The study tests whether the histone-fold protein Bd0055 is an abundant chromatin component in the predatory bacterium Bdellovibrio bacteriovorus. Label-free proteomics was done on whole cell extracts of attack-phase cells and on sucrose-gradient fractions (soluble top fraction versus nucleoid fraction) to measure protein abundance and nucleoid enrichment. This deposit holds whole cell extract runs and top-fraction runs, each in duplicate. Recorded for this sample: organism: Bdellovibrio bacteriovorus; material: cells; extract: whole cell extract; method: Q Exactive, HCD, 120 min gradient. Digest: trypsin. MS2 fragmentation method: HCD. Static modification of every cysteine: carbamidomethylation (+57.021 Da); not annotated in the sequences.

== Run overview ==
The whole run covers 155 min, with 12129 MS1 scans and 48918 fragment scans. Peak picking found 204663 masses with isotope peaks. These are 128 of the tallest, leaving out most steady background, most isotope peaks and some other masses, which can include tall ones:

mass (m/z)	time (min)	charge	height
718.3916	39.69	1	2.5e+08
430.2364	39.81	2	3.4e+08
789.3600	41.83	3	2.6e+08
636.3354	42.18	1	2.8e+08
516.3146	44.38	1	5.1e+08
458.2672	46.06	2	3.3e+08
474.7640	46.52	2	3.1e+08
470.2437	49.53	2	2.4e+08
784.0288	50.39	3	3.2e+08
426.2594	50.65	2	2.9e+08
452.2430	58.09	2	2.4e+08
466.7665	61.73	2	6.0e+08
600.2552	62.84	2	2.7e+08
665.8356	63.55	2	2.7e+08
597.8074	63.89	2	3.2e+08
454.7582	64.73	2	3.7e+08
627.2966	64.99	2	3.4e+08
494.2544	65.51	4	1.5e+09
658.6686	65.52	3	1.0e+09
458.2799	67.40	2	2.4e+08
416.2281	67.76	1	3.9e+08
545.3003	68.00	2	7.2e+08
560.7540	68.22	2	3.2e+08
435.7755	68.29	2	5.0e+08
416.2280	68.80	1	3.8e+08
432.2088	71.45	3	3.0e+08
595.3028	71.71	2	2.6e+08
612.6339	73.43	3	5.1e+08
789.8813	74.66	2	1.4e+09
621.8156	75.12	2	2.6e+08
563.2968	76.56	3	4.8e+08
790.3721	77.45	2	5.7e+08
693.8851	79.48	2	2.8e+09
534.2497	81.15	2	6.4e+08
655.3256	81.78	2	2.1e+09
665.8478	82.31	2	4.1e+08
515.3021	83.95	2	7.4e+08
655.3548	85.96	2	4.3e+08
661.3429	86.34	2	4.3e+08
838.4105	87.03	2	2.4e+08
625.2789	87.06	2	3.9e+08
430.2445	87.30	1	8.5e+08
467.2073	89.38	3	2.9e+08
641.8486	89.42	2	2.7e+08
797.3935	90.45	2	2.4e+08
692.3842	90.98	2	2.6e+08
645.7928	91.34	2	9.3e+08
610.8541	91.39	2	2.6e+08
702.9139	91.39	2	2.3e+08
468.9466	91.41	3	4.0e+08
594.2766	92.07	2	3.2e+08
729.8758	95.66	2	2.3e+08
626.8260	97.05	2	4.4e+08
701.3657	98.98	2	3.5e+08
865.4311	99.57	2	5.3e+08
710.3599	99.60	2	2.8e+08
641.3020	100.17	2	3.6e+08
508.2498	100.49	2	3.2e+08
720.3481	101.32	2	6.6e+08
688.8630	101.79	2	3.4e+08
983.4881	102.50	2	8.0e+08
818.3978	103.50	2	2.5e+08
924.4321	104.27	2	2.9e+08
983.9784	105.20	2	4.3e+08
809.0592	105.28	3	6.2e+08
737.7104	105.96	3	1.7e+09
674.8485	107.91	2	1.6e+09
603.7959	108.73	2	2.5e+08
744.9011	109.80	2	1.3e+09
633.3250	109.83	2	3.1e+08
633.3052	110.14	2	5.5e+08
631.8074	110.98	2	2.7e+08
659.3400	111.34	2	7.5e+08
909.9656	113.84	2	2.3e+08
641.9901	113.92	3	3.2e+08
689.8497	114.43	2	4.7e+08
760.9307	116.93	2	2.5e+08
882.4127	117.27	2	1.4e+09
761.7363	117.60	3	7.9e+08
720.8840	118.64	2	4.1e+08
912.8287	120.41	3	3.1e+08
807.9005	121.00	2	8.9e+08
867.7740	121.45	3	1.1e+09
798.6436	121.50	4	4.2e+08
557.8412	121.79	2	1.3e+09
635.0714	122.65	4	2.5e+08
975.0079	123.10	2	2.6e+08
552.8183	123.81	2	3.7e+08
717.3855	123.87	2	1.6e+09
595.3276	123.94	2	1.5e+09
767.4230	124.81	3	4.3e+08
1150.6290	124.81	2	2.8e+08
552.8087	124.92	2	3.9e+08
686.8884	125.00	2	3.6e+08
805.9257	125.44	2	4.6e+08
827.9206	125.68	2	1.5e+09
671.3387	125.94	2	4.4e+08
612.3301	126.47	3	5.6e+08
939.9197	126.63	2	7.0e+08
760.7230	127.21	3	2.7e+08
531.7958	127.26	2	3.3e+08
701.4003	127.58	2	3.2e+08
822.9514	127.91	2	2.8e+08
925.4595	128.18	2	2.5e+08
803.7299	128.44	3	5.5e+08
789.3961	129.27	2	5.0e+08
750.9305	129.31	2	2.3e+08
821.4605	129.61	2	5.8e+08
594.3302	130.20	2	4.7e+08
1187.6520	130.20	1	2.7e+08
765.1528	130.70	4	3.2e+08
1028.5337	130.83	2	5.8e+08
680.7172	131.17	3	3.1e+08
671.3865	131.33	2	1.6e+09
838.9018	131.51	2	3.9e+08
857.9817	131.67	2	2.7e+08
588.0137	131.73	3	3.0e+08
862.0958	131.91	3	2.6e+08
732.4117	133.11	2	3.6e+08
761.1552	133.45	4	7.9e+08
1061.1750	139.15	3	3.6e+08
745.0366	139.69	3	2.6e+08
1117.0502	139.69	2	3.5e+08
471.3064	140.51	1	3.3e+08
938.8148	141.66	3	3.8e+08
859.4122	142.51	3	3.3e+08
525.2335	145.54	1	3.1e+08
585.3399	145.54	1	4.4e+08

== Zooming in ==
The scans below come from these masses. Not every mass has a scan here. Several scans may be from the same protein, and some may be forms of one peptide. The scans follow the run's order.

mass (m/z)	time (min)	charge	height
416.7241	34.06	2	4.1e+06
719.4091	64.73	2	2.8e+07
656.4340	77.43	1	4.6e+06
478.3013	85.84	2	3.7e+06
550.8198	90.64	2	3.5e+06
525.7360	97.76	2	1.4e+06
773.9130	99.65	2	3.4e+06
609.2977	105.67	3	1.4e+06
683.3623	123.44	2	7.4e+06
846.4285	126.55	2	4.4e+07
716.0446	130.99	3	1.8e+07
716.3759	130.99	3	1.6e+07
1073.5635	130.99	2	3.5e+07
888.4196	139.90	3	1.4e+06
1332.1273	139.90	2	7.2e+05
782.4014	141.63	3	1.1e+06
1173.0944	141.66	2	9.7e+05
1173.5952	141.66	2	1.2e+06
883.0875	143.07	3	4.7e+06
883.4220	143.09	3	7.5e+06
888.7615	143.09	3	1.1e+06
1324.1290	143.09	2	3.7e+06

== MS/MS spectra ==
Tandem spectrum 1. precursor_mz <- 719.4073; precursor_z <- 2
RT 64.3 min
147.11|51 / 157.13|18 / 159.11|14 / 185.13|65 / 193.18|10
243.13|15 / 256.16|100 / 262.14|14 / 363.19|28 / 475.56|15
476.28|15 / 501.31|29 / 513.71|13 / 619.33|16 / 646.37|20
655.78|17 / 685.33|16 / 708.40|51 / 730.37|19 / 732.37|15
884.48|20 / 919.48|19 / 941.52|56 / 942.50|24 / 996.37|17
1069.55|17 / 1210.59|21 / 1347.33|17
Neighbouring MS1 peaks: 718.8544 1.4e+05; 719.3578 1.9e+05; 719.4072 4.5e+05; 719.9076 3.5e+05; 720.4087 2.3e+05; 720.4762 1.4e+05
Fragment assignments: 147.11 -> y1 +K, 262.14 -> y2 +D, 363.19 -> y3 +T, 476.28 -> y4 +I, 646.37 -> y6 +GI, 884.48 -> y8 +HT, 1069.55 -> y10 +QG, 185.13 -> b2 +LA, 256.16 -> b3 +A, 157.13 -> a2
Shortlist:
  LAAIQGHTGIITDK (near certain)
Source protein: Putative dehydrogenase (Bd3160, Q6MIJ6)

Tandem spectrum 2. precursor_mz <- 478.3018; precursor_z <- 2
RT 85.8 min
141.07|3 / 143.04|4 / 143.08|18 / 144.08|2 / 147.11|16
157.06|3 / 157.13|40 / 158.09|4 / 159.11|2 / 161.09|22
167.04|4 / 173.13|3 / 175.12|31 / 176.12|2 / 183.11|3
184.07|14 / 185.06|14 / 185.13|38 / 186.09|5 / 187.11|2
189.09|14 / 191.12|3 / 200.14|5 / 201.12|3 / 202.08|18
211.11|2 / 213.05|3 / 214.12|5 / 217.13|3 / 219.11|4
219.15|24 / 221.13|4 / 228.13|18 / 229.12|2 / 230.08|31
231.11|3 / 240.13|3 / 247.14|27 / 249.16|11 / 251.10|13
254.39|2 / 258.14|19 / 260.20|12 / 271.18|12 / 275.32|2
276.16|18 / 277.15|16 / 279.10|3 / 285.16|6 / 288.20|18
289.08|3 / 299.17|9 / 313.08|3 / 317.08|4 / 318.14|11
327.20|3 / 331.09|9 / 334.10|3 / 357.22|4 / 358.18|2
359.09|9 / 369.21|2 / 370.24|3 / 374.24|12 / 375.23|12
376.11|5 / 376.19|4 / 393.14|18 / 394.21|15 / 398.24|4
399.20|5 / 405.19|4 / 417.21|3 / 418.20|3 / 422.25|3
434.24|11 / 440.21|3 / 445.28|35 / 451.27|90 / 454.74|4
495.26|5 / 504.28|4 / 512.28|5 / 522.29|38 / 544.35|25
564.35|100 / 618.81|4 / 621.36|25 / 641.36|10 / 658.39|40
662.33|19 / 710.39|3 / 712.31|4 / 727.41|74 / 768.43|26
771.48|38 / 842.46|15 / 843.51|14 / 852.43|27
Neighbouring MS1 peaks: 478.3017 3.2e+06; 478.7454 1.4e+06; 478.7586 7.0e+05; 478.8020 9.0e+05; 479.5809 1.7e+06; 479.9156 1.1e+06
Fragment assignments: 147.11 -> y1 +K, 260.20 -> y2 +I, 374.24 -> y3 +N, 445.28 -> y4 +A, 544.35 -> y5 +V, 658.39 -> y6 +N, 771.48 -> y7 +L, 185.13 -> b2 +LA, 357.22 -> y3-NH3, 641.36 -> y6-NH3, 564.35 -> b6-H2O, 157.13 -> a2, 285.16 -> internal NVA, 299.17 -> internal ALN, 327.20 -> internal LNV, 398.24 -> internal ALNV, 399.20 -> internal NVAN
Shortlist:
  LALNVANIK (very likely)
Source protein: Putative dehydrogenase (Bd3160, Q6MIJ6)

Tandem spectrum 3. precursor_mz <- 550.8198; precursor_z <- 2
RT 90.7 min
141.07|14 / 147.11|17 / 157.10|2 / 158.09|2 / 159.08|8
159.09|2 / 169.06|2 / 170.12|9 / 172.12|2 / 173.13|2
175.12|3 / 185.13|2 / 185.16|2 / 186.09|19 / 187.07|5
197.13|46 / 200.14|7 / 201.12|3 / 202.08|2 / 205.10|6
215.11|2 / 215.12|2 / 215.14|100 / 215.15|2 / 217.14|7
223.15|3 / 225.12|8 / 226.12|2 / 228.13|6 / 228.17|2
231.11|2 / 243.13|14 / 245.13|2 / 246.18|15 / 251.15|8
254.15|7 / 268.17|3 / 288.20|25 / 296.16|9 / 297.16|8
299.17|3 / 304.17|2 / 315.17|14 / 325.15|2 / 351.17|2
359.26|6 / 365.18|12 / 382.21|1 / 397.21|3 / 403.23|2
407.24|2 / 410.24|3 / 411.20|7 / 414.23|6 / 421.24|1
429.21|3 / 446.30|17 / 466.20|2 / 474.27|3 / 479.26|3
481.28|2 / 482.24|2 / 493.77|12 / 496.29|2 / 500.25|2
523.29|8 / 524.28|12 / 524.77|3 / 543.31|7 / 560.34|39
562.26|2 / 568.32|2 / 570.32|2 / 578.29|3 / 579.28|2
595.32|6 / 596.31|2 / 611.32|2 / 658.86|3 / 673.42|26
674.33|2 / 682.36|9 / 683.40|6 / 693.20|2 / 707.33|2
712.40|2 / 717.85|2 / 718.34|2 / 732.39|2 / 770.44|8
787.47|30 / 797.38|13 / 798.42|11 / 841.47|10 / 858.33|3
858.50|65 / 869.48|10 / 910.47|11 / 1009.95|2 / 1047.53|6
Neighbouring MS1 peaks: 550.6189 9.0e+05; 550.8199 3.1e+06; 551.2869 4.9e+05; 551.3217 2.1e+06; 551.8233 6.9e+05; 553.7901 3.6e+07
Fragment assignments: 147.11 -> y1 +K, 246.18 -> y2 +V, 359.26 -> y3 +L, 446.30 -> y4 +S, 560.34 -> y5 +N, 673.42 -> y6 +I, 787.47 -> y7 +N, 858.50 -> y8 +A, 243.13 -> b2 +EI, 228.17 -> y2-H2O, 543.31 -> y5-NH3, 770.44 -> y7-NH3, 841.47 -> y8-NH3, 421.24 -> y8-NH3²⁺, 225.12 -> b2-H2O, 296.16 -> b3-H2O, 523.29 -> b5-H2O, 215.14 -> a2, 158.09 -> internal AN-CO, 173.13 -> internal SL-CO, 185.13 -> internal IA, 186.09 -> internal AN, 200.14 -> internal NI-CO, 201.12 -> internal SL, 202.08 -> internal NS, 228.13 -> internal NI, 297.16 -> internal INS-H2O, 299.17 -> internal IAN, 315.17 -> internal INS, 414.23 -> internal NSLV, 429.21 -> internal NINS
Shortlist:
  EIANINSLVK (near certain)
Source protein: Putative dehydrogenase (Bd3160, Q6MIJ6)
Looks chimeric with: GEFGVLHIDAHADLR (3+, m/z 550.62): 175.12 -> y1, 187.07 -> b2, 288.20 -> y2, 403.23 -> y3, 474.27 -> y4, 611.32 -> y5, 682.36 -> y6, 797.38 -> y7, 910.47 -> y8, 1047.53 -> y9

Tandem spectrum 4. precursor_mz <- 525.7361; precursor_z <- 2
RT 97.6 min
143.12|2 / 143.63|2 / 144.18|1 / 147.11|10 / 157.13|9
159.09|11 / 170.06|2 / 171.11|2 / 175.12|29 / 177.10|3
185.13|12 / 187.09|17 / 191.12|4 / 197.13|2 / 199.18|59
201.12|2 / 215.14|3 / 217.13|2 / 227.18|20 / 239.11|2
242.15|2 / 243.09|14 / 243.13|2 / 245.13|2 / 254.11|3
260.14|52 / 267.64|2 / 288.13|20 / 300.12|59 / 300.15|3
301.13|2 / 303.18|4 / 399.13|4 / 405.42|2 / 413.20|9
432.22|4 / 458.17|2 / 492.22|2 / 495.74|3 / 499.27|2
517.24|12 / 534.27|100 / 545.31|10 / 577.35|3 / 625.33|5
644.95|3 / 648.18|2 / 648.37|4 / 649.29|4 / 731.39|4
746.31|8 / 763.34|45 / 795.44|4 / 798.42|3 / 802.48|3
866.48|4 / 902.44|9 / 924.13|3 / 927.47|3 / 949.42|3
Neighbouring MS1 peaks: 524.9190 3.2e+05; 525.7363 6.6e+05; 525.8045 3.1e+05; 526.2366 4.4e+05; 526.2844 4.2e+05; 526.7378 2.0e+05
Fragment assignments: 175.12 -> y1 +R, 534.27 -> y4 +PFD, 267.64 -> y4²⁺, 763.34 -> y6 +ND, 949.42 -> y7 +W, 288.13 -> b2 +TW, 517.24 -> y4-NH3, 746.31 -> y6-NH3, 260.14 -> a2, 217.13 -> internal PF-CO, 245.13 -> internal PF, 301.13 -> internal WN, 159.09 -> immonium W
Shortlist:
  TWNDPFDR (near certain)
Source protein: Putative dehydrogenase (Bd3160, Q6MIJ6)
Looks chimeric with: FGNWLEGAR (2+, m/z 525.26): 303.18 -> y3, 432.22 -> y4, 545.31 -> y5, 902.44 -> y8

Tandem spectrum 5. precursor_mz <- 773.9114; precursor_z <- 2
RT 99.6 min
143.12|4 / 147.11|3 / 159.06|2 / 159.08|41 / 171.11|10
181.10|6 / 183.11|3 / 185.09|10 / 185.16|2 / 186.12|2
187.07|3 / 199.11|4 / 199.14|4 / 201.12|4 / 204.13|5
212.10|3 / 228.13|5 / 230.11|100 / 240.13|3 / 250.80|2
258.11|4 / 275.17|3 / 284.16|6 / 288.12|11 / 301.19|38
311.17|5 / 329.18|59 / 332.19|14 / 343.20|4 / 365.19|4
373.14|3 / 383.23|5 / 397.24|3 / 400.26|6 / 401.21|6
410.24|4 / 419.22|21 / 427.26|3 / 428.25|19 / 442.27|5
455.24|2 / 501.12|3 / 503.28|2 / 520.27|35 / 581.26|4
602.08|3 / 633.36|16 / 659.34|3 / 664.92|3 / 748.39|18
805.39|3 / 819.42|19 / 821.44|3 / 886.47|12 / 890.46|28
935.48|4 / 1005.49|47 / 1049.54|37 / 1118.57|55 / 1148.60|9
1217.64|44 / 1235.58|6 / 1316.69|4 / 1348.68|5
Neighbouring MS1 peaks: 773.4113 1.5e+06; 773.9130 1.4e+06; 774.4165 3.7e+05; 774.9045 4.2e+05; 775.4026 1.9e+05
Fragment assignments: -
Shortlist: no confident match
Part of the spectrum fits: TGELVYLNDAAVQR (2+, m/z 774.90): 159.08 -> b2, 288.12 -> b3, 890.46 -> b8, 1005.49 -> b9, 1049.54 -> y9, 1148.60 -> y10

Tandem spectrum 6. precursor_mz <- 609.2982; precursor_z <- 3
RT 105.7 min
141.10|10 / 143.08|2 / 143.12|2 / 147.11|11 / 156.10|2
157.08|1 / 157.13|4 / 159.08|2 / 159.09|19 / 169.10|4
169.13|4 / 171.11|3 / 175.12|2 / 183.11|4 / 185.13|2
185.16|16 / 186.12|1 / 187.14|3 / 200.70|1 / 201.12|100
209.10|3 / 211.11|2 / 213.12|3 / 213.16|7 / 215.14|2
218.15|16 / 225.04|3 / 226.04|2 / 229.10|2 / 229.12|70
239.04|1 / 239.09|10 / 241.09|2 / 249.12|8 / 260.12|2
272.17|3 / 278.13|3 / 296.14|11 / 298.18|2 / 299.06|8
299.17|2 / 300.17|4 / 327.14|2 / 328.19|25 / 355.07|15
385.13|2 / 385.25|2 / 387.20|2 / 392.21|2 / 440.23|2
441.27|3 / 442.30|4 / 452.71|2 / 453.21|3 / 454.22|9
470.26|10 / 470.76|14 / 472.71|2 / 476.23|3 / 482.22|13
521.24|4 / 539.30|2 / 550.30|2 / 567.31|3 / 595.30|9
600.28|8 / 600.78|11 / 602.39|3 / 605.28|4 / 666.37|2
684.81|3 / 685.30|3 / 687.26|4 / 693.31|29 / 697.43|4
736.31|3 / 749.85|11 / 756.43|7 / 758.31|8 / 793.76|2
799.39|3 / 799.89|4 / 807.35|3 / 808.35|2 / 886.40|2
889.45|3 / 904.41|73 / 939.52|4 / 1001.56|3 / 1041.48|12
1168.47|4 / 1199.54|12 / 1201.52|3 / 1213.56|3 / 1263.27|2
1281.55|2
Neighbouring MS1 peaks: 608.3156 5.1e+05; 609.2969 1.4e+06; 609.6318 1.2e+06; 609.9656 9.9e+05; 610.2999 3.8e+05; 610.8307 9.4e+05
Fragment assignments: 147.11 -> y1 +K, 218.15 -> y2 +A, 476.23 -> y4 +EE, 605.28 -> y5 +E, 736.31 -> y6 +M, 807.35 -> y7 +A, 904.41 -> y8 +P, 452.71 -> y8²⁺, 1041.48 -> y9 +H, 521.24 -> y9²⁺, 1199.54 -> y11 +SA, 600.28 -> y11²⁺, 693.31 -> y12²⁺ +W, 749.85 -> y13²⁺ +I, 799.39 -> y14²⁺ +V, 229.12 -> b2 +DL, 328.19 -> b3 +V, 441.27 -> b4 +I, 886.40 -> y8-H2O, 211.11 -> b2-H2O, 201.12 -> a2, 141.10 -> internal PA-CO, 169.10 -> internal PA, 185.16 -> internal LV-CO, 209.10 -> internal AH, 213.16 -> internal LV, 272.17 -> internal IW-CO, 278.13 -> internal SAH-H2O, 296.14 -> internal SAH, 300.17 -> internal IW, 387.20 -> internal IWS, 482.22 -> internal WSAH, 687.26 -> internal PAMEEE, 159.09 -> immonium W, 453.21 -> y8²⁺ 13C, 600.78 -> y11²⁺ 13C, 799.89 -> y14²⁺ 13C
Shortlist:
  DLVIWSAHPAMEEEAK (near certain)
Source protein: Putative dehydrogenase (Bd3160, Q6MIJ6)

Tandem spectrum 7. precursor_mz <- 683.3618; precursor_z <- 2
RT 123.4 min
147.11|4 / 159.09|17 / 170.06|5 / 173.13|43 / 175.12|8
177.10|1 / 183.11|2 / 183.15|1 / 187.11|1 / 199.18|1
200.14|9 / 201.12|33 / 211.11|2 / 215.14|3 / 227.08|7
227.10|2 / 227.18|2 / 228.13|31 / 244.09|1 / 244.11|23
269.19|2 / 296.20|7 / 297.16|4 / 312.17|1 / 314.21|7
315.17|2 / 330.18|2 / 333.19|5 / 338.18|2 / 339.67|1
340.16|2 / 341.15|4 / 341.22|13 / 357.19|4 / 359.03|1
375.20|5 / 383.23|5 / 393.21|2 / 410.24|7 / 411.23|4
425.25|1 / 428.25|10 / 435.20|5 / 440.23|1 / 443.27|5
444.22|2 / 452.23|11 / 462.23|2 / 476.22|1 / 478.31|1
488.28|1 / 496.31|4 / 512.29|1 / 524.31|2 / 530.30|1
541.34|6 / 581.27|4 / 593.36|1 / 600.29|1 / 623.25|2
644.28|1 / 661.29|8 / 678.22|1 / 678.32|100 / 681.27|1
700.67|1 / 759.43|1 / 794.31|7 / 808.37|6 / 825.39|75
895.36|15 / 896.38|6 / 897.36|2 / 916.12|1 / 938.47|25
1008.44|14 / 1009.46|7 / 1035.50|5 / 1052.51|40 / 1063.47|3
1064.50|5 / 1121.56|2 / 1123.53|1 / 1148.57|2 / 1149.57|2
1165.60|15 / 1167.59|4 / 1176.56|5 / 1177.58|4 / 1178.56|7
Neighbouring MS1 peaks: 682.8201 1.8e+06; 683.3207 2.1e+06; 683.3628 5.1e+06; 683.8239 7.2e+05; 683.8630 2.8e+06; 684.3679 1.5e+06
Fragment assignments: 175.12 -> y1 +R, 338.18 -> y2 +Y, 452.23 -> y3 +N, 581.27 -> y4 +E, 678.32 -> y5 +P, 339.67 -> y5²⁺, 825.39 -> y6 +F, 938.47 -> y7 +L, 1052.51 -> y8 +N, 1165.60 -> y9 +I, 201.12 -> b2 +SI, 314.21 -> b3 +I, 428.25 -> b4 +N, 541.34 -> b5 +L, 435.20 -> y3-NH3, 661.29 -> y5-NH3, 1035.50 -> y8-NH3, 1148.57 -> y9-NH3, 183.11 -> b2-H2O, 296.20 -> b3-H2O, 410.24 -> b4-H2O, 524.31 -> b5-NH3, 173.13 -> a2, 199.18 -> internal II-CO, 200.14 -> internal IN-CO, 227.10 -> internal PE, 227.18 -> internal II, 228.13 -> internal IN, 341.15 -> internal PEN, 341.22 -> internal IIN, 375.20 -> internal NLF, 1149.57 -> y9-NH3 13C
Shortlist:
  SIINLFPENYR (near certain)
Source protein: Putative dehydrogenase (Bd3160, Q6MIJ6)

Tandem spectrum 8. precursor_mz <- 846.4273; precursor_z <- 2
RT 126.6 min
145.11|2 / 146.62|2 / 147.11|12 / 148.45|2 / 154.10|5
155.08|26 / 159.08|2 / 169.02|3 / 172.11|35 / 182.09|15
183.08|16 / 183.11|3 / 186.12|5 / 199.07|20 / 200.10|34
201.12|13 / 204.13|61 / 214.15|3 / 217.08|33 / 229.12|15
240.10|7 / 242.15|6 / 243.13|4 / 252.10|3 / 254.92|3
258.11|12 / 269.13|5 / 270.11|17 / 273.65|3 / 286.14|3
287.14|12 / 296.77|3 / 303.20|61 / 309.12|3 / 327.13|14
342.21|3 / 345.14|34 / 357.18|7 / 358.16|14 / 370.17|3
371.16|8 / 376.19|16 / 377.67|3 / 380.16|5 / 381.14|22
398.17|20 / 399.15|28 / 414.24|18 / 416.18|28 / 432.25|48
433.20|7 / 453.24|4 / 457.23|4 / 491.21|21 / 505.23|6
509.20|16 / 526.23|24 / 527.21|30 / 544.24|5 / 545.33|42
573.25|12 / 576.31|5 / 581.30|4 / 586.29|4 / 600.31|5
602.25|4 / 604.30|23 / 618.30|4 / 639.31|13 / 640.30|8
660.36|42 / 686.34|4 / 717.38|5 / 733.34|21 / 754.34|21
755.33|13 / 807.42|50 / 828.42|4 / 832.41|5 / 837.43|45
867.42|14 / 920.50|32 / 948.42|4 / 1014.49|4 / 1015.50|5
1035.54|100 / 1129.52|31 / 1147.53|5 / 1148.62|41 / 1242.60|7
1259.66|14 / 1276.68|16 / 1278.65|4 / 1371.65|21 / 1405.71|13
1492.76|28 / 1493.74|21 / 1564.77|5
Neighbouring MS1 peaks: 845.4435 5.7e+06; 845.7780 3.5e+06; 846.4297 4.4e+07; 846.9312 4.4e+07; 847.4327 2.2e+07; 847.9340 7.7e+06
Fragment assignments: 147.11 -> y1 +K, 204.13 -> y2 +G, 303.20 -> y3 +V, 432.25 -> y4 +E, 545.33 -> y5 +I, 660.36 -> y6 +D, 807.42 -> y7 +F, 920.50 -> y8 +L, 1035.54 -> y9 +D, 1148.62 -> y10 +I, 1276.68 -> y11 +Q, 1405.71 -> y12 +E, 1492.76 -> y13 +S, 200.10 -> b2 +QA, 287.14 -> b3 +S, 416.18 -> b4 +E, 544.24 -> b5 +Q, 1147.53 -> b10, 186.12 -> y2-H2O, 414.24 -> y4-H2O, 1259.66 -> y11-NH3, 182.09 -> b2-H2O, 183.08 -> b2-NH3, 269.13 -> b3-H2O, 270.11 -> b3-NH3, 398.17 -> b4-H2O, 399.15 -> b4-NH3, 526.23 -> b5-H2O, 527.21 -> b5-NH3, 639.31 -> b6-H2O, 640.30 -> b6-NH3, 754.34 -> b7-H2O, 867.42 -> b8-H2O, 1014.49 -> b9-H2O, 1129.52 -> b10-H2O, 1242.60 -> b11-H2O, 1371.65 -> b12-H2O, 172.11 -> a2, 837.43 -> prec-H2O²⁺, 159.08 -> internal AS, 199.07 -> internal SE-H2O, 201.12 -> internal ID-CO, 214.15 -> internal QI-CO, 217.08 -> internal SE, 229.12 -> internal ID, 240.10 -> internal EQ-H2O, 242.15 -> internal QI, 243.13 -> internal IE, 258.11 -> internal EQ, 286.14 -> internal EVG, 327.13 -> internal SEQ-H2O, 345.14 -> internal SEQ, 357.18 -> internal QID, 358.16 -> internal DIE, 376.19 -> internal DLF, 457.23 -> internal DIEV, 491.21 -> internal DLFD, 505.23 -> internal FDIE, 1015.50 -> b9-H2O 13C
Shortlist:
  QASEQIDLFDIEVGK (near certain)
Source protein: Putative arginase (Bd0356, Q6MQV0)

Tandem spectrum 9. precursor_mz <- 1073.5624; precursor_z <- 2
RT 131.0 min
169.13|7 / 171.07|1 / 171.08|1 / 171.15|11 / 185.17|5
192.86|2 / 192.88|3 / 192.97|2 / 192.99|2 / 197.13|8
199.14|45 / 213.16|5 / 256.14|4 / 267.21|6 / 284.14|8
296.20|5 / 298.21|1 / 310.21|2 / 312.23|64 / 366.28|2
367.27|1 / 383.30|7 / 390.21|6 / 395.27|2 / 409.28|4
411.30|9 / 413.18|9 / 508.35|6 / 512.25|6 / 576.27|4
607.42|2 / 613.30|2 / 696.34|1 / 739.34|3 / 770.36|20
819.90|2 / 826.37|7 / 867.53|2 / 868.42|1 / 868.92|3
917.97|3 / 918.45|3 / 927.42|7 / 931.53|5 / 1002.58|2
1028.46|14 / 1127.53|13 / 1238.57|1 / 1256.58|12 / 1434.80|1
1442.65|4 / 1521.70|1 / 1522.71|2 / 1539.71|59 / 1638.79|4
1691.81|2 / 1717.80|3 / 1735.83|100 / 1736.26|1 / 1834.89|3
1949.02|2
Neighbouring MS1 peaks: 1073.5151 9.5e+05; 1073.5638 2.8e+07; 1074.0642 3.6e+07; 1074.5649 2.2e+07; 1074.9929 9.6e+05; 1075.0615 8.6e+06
Fragment assignments: 390.21 -> y4, 576.27 -> y6 +GE, 739.34 -> y7 +Y, 826.37 -> y8 +S, 927.42 -> y9 +T, 1028.46 -> y10 +T, 1127.53 -> y11 +V, 1256.58 -> y12 +E, 1442.65 -> y13 +W, 1539.71 -> y14 +P, 770.36 -> y14²⁺, 1735.83 -> y16 +PV, 868.42 -> y16²⁺, 1834.89 -> y17 +V, 199.14 -> b2 +VV, 312.23 -> b3 +L, 411.30 -> b4 +V, 508.35 -> b5 +P, 607.42 -> b6 +V, 1238.57 -> y12-H2O, 1521.70 -> y14-H2O, 171.15 -> a2, 383.30 -> a4, 169.13 -> internal VP-CO, 185.17 -> internal VL-CO, 197.13 -> internal VP, 213.16 -> internal VL, 256.14 -> internal PW-CO, 284.14 -> internal PW, 296.20 -> internal VPV, 310.21 -> internal LVP, 409.28 -> internal VLVP, 413.18 -> internal PWE, 512.25 -> internal VPWE, 868.92 -> y16²⁺ 13C, 1522.71 -> y14-H2O 13C
Shortlist:
  VVLVPVPWEVTTSYGEGASR (near certain)
Source protein: Putative arginase (Bd0356, Q6MQV0)

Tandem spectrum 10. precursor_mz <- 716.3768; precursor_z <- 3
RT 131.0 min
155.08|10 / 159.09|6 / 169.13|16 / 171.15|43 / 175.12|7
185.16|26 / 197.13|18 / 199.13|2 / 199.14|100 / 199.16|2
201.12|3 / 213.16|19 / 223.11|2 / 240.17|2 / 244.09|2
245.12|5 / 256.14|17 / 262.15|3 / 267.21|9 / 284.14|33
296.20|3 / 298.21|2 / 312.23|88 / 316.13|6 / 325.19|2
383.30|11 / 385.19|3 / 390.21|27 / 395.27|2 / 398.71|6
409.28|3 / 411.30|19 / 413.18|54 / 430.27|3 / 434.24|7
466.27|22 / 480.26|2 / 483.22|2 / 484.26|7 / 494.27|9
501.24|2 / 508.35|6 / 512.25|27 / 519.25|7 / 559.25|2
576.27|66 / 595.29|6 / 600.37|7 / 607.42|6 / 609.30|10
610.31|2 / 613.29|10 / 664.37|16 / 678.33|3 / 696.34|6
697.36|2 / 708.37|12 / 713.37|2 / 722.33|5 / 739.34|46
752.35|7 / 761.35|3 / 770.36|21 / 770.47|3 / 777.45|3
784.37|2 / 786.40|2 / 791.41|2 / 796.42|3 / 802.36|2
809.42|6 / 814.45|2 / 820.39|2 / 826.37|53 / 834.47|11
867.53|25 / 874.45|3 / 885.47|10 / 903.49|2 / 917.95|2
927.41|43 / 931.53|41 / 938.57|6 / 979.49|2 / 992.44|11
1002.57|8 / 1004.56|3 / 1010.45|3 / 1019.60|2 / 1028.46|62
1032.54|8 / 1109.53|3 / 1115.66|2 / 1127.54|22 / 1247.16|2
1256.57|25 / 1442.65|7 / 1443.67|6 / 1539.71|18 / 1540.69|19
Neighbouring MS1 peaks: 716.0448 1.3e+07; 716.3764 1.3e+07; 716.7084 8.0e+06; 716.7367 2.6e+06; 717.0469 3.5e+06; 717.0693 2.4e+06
Fragment assignments: 175.12 -> y1 +R, 262.15 -> y2 +S, 390.21 -> y4 +GA, 519.25 -> y5 +E, 576.27 -> y6 +G, 739.34 -> y7 +Y, 826.37 -> y8 +S, 927.41 -> y9 +T, 1028.46 -> y10 +T, 1127.54 -> y11 +V, 1256.57 -> y12 +E, 1442.65 -> y13 +W, 1539.71 -> y14 +P, 770.36 -> y14²⁺, 917.95 -> y17²⁺ +VPV, 199.14 -> b2 +VV, 312.23 -> b3 +L, 411.30 -> b4 +V, 508.35 -> b5 +P, 607.42 -> b6 +V, 1019.60 -> b9 +PWE, 245.12 -> y2-NH3, 501.24 -> y5-H2O, 559.25 -> y6-NH3, 1010.45 -> y10-H2O, 1109.53 -> y11-H2O, 761.35 -> y14-H2O²⁺, 171.15 -> a2, 383.30 -> a4, 169.13 -> internal VP-CO, 185.16 -> internal VL-CO, 197.13 -> internal VP, 201.12 -> internal VT, 213.16 -> internal VL, 244.09 -> internal GEG, 256.14 -> internal PW-CO, 284.14 -> internal PW, 296.20 -> internal VPV, 316.13 -> internal WE, 409.28 -> internal VLVP, 413.18 -> internal PWE, 480.26 -> internal PVPW, 512.25 -> internal VPWE, 609.30 -> internal PVPWE, 613.29 -> internal PWEVT, 708.37 -> internal PVPWEV, 159.09 -> immonium W
Shortlist:
  VVLVPVPWEVTTSYGEGASR selected as M+1 (near certain)
Source protein: Putative arginase (Bd0356, Q6MQV0)

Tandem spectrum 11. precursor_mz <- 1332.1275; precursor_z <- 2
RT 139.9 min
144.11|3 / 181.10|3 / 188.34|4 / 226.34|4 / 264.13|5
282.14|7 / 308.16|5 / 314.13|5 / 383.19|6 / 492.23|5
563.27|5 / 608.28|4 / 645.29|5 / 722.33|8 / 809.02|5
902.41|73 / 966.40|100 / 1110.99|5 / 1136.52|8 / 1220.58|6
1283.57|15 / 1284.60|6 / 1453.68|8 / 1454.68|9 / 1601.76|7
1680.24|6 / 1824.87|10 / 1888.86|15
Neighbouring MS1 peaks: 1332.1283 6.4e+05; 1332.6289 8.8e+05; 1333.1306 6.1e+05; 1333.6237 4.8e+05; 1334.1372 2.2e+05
Fragment assignments: 492.23 -> y4, 722.33 -> y6 +TE, 966.40 -> y8 +PM[+15.9949], 1136.52 -> y10 +GI, 1283.57 -> y11 +F, 1453.68 -> y13 +GI, 902.41 -> y8-CH4SO, 645.29 -> b6-H2O, 314.13 -> internal DPT, 1454.68 -> y13 13C
Shortlist:
  FDPTTTISAEFGIFGIPM[+15.9949]TEEESK (very likely)
Source protein: Putative arginase (Bd0356, Q6MQV0)

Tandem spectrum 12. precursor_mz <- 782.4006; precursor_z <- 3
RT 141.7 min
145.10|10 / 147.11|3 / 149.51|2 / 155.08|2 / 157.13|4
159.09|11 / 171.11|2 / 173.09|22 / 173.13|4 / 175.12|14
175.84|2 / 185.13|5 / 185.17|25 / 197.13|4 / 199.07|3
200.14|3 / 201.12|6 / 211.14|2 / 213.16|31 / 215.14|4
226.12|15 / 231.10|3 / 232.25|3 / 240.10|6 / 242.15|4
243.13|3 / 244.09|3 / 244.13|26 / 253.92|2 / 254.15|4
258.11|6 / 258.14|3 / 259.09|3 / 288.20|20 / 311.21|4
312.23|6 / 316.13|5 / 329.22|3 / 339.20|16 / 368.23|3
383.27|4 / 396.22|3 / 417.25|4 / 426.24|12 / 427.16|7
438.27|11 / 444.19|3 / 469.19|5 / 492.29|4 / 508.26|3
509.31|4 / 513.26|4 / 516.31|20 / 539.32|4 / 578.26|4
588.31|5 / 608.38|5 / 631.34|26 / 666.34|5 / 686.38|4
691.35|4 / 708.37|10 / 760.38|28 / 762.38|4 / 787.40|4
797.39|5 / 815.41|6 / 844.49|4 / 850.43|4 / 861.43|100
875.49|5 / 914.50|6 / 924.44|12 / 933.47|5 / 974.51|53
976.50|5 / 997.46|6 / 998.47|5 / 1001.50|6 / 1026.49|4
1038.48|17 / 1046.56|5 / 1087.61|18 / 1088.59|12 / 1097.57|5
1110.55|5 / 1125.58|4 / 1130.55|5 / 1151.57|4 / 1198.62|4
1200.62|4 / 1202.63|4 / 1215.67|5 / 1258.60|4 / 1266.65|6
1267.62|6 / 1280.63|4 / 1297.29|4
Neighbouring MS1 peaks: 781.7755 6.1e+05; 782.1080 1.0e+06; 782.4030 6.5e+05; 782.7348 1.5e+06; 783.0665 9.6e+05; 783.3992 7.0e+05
Fragment assignments: 175.12 -> y1 +R, 288.20 -> y2 +I, 417.25 -> y3 +E, 516.31 -> y4 +V, 631.34 -> y5 +D, 760.38 -> y6 +E, 861.43 -> y7 +T, 974.51 -> y8 +I, 1087.61 -> y9 +L, 1215.67 -> y10 +Q, 173.09 -> b2 +TA, 244.13 -> b3 +A, 686.38 -> b7, 815.41 -> b8 +E, 1001.50 -> b9 +W, 1130.55 -> b10 +E, 1258.60 -> b11 +Q, 1198.62 -> y10-NH3, 155.08 -> b2-H2O, 226.12 -> b3-H2O, 339.20 -> b4-H2O, 426.24 -> b5-H2O, 539.32 -> b6-H2O, 797.39 -> b8-H2O, 145.10 -> a2, 157.13 -> internal AL-CO, 173.13 -> internal LS-CO, 185.13 -> internal AL, 197.13 -> internal IT-H2O, 201.12 -> internal LS, 215.14 -> internal IT, 231.10 -> internal TE, 240.10 -> internal EQ-H2O, 242.15 -> internal QL, 243.13 -> internal IE, 258.11 -> internal EQ, 259.09 -> internal EE, 316.13 -> internal EW, 444.19 -> internal WEQ, 159.09 -> immonium W
Shortlist:
  TAALSIEEWEQLITEDVEIR (near certain)
Source protein: Putative dehydrogenase (Bd3160, Q6MIJ6)
Looks chimeric with: LVVAPGALVGSIGVIM[+15.9949]EFANIEK (3+, m/z 781.77): 147.11 -> y1, 213.16 -> b2, 312.23 -> b3, 383.27 -> b4, 608.38 -> b7, 850.43 -> y7, 1110.55 -> y9

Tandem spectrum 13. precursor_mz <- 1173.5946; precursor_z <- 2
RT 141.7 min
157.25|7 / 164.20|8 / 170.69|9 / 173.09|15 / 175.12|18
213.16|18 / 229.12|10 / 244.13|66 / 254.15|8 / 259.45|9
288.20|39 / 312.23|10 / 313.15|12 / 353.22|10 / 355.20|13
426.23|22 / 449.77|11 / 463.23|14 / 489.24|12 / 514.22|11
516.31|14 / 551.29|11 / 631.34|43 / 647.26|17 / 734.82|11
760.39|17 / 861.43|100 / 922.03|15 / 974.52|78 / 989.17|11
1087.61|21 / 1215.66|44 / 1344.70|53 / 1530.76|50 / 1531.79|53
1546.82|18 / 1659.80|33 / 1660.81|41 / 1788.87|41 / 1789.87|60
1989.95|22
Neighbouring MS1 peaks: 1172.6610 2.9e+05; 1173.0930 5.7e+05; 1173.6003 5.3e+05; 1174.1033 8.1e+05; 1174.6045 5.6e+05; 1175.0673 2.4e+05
Fragment assignments: 175.12 -> y1 +R, 288.20 -> y2 +I, 516.31 -> y4 +VE, 631.34 -> y5 +D, 760.39 -> y6 +E, 861.43 -> y7 +T, 974.52 -> y8 +I, 1087.61 -> y9 +L, 1215.66 -> y10 +Q, 1344.70 -> y11 +E, 1530.76 -> y12 +W, 1659.80 -> y13 +E, 1788.87 -> y14 +E, 173.09 -> b2 +TA, 244.13 -> b3 +A, 426.23 -> b5-H2O, 229.12 -> internal VE, 1660.81 -> y13 13C, 1789.87 -> y14 13C
Shortlist:
  TAALSIEEWEQLITEDVEIR selected as M+1 (near certain)
Source protein: Putative dehydrogenase (Bd3160, Q6MIJ6)

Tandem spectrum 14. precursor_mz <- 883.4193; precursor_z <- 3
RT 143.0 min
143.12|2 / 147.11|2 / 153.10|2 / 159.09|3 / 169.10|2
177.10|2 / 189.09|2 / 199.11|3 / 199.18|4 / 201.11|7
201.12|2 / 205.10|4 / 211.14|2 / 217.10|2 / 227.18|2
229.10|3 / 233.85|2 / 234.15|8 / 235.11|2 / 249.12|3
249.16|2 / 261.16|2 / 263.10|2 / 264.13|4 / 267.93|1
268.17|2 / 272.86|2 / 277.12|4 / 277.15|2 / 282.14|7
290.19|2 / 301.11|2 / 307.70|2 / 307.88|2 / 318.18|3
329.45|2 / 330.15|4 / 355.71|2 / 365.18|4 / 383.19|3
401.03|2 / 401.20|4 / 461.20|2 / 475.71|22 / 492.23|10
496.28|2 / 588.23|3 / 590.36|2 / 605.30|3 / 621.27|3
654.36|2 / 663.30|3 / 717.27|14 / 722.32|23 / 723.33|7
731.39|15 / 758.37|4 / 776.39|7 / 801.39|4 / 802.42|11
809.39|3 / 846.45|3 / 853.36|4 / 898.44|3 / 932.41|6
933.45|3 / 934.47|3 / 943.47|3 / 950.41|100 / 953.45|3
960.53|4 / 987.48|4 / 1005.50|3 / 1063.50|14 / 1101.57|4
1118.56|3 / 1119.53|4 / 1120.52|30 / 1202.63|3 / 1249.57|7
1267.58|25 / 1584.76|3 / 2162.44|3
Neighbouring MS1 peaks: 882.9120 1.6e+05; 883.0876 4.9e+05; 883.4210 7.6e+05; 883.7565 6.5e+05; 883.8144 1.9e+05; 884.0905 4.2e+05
Fragment assignments: 147.11 -> y1 +K, 234.15 -> y2 +S, 492.23 -> y4 +EE, 621.27 -> y5 +E, 722.32 -> y6 +T, 853.36 -> y7 +M, 950.41 -> y8 +P, 475.71 -> y8²⁺, 1120.52 -> y10 +GI, 263.10 -> b2 +FD, 461.20 -> b4 +PT, 663.30 -> b6 +TT, 776.39 -> b7 +I, 1063.50 -> b10 +SAE, 1267.58 -> b12 +FG, 1584.76 -> b15 +IFG, 932.41 -> y8-H2O, 758.37 -> b7-H2O, 1249.57 -> b12-H2O, 235.11 -> a2, 177.10 -> internal FG-CO, 199.11 -> internal PT, 201.11 -> internal PM-CO, 201.12 -> internal IS, 205.10 -> internal FG, 211.14 -> internal IP, 229.10 -> internal PM, 249.12 -> internal EF-CO, 261.16 -> internal IF, 268.17 -> internal GIP, 277.12 -> internal EF, 318.18 -> internal FGI, 330.15 -> internal PMT, 401.20 -> internal PTTT, 588.23 -> internal PMTEE
Shortlist:
  FDPTTTISAEFGIFGIPMTEEESK selected as M+1 (near certain)
Source protein: Putative arginase (Bd0356, Q6MQV0)

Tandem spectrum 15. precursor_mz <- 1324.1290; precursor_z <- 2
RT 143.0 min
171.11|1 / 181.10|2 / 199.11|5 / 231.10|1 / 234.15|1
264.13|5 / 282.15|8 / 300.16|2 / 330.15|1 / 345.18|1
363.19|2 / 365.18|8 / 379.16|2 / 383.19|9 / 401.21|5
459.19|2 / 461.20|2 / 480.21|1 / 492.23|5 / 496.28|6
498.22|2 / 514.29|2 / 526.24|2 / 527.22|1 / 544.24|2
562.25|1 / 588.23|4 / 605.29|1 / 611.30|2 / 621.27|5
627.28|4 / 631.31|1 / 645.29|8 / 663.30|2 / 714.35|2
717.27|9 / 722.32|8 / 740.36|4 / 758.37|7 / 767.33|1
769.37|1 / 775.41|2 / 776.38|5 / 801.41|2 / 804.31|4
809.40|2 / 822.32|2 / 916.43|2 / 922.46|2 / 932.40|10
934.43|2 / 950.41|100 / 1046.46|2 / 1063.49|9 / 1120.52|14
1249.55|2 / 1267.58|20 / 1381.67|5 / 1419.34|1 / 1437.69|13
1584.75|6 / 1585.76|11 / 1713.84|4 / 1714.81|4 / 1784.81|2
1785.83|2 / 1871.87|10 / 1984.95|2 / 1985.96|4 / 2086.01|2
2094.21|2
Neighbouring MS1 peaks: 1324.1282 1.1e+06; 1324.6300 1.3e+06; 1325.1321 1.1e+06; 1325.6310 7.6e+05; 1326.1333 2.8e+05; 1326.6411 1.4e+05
Compared with scan 11, the neutral mass is about 16.00 Da lighter. Shared peaks include scan 11's y4 and y6. Shifted by that mass: scan 11's y8 to 950.41, y10 to 1120.52, y13 to 1437.69.
Fragment assignments: 234.15 -> y2 +SK, 363.19 -> y3 +E, 492.23 -> y4 +E, 621.27 -> y5 +E, 722.32 -> y6 +T, 950.41 -> y8 +PM, 1120.52 -> y10 +GI, 1437.69 -> y13 +GIF, 1871.87 -> y17, 1984.95 -> y18 +I, 2086.01 -> y19 +T, 461.20 -> b4, 562.25 -> b5 +T, 663.30 -> b6 +T, 776.38 -> b7 +I, 1063.49 -> b10 +SAE, 1267.58 -> b12 +FG, 1584.75 -> b15 +IFG, 345.18 -> y3-H2O, 932.40 -> y8-H2O, 1046.46 -> y9-NH3, 544.24 -> b5-H2O, 645.29 -> b6-H2O, 758.37 -> b7-H2O, 916.43 -> b9-H2O, 171.11 -> internal GI, 181.10 -> internal PT-H2O, 199.11 -> internal PT, 231.10 -> internal TE, 282.15 -> internal PTT-H2O, 300.16 -> internal PTT, 330.15 -> internal PMT, 459.19 -> internal PMTE, 514.29 -> internal PTTTI, 588.23 -> internal PMTEE, 717.27 -> internal PMTEEE, 1585.76 -> b15 13C, 1985.96 -> y18 13C
Shortlist:
  FDPTTTISAEFGIFGIPMTEEESK (near certain)
Source protein: Putative arginase (Bd0356, Q6MQV0)

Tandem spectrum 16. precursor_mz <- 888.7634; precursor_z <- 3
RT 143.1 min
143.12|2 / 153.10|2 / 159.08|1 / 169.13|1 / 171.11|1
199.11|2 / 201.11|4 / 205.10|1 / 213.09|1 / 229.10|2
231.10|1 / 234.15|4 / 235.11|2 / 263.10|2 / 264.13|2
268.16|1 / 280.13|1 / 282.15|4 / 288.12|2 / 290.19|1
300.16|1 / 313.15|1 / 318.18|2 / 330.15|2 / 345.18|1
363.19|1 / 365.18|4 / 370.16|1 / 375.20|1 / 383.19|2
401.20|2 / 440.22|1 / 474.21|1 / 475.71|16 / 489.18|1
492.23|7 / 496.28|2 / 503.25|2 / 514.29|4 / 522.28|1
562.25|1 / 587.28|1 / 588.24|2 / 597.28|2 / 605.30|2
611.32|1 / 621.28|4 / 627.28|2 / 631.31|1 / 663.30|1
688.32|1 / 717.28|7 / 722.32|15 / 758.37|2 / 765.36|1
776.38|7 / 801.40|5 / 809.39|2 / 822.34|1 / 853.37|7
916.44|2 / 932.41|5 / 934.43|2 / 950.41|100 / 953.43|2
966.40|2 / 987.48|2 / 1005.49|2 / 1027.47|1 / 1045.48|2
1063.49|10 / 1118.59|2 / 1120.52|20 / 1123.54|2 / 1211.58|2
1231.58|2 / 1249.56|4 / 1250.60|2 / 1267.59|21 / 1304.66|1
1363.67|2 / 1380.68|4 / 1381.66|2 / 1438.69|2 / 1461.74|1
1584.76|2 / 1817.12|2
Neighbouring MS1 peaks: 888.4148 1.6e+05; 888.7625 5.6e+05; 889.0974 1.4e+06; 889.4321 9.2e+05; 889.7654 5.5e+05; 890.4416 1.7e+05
Fragment assignments: 234.15 -> y2 +SK, 363.19 -> y3 +E, 492.23 -> y4 +E, 621.28 -> y5 +E, 722.32 -> y6 +T, 853.37 -> y7 +M, 950.41 -> y8 +P, 475.71 -> y8²⁺, 1063.49 -> y9 +I, 1120.52 -> y10 +G, 1267.59 -> y11 +F, 1380.68 -> y12 +I, 1584.76 -> y14 +FG, 263.10 -> b2 +FD, 345.18 -> y3-H2O, 932.41 -> y8-H2O, 1045.48 -> y9-H2O, 1249.56 -> y11-H2O, 235.11 -> a2, 143.12 -> internal GI-CO, 159.08 -> internal SA, 171.11 -> internal GI, 201.11 -> internal PM-CO, 205.10 -> internal FG, 213.09 -> internal TE-H2O, 229.10 -> internal PM, 231.10 -> internal TE, 268.16 -> internal GIP, 288.12 -> internal SAE, 318.18 -> internal FGI, 330.15 -> internal PMT, 375.20 -> internal GIFG, 401.20 -> internal ISAE, 489.18 -> internal TEEE, 588.24 -> internal PMTEE, 717.28 -> internal PMTEEE
Shortlist:
  FDP[+15.9949]TTTISAEFGIFGIPMTEEESK selected as M+1 (very likely)
Source protein: Putative arginase (Bd0356, Q6MQV0)

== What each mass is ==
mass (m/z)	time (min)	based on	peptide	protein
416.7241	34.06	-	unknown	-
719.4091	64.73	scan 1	LAAIQGHTGIITDK	Putative dehydrogenase (Q6MIJ6)
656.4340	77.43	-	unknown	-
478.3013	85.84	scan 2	LALNVANIK	Putative dehydrogenase (Q6MIJ6)
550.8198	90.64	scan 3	EIANINSLVK	Putative dehydrogenase (Q6MIJ6)
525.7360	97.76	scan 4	TWNDPFDR	Putative dehydrogenase (Q6MIJ6)
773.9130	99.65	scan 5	unknown	-
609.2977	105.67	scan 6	DLVIWSAHPAMEEEAK	Putative dehydrogenase (Q6MIJ6)
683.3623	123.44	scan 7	SIINLFPENYR	Putative dehydrogenase (Q6MIJ6)
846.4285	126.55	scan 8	QASEQIDLFDIEVGK	Putative arginase (Q6MQV0)
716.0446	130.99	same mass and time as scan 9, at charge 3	VVLVPVPWEVTTSYGEGASR	Putative arginase (Q6MQV0)
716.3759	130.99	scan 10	VVLVPVPWEVTTSYGEGASR selected as M+1	Putative arginase (Q6MQV0)
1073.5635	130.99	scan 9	VVLVPVPWEVTTSYGEGASR	Putative arginase (Q6MQV0)
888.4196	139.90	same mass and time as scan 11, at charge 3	FDPTTTISAEFGIFGIPM[+15.9949]TEEESK	Putative arginase (Q6MQV0)
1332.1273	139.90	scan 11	FDPTTTISAEFGIFGIPM[+15.9949]TEEESK	Putative arginase (Q6MQV0)
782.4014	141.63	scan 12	TAALSIEEWEQLITEDVEIR	Putative dehydrogenase (Q6MIJ6)
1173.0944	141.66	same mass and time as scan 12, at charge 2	TAALSIEEWEQLITEDVEIR	Putative dehydrogenase (Q6MIJ6)
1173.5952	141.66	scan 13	TAALSIEEWEQLITEDVEIR selected as M+1	Putative dehydrogenase (Q6MIJ6)
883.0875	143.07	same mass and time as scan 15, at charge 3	FDPTTTISAEFGIFGIPMTEEESK	Putative arginase (Q6MQV0)
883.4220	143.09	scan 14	FDPTTTISAEFGIFGIPMTEEESK selected as M+1	Putative arginase (Q6MQV0)
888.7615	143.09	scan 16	FDP[+15.9949]TTTISAEFGIFGIPMTEEESK selected as M+1	Putative arginase (Q6MQV0)
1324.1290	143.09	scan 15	FDPTTTISAEFGIFGIPMTEEESK	Putative arginase (Q6MQV0)

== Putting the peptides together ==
- Scans 1, 2, 3, 4, 6, 7, 12 and 13: 7 peptides of Putative dehydrogenase (Bd3160, Q6MIJ6). These scans cover residues 99-108, 171-179, 231-246, 252-262, 283-302, 366-373 and 681-694 of its 709 residues.
- Scans 8, 9, 10, 11, 14, 15 and 16: 3 peptides of Putative arginase (Bd0356, Q6MQV0). These scans cover residues 8-51 and 58-72 of its 351 residues.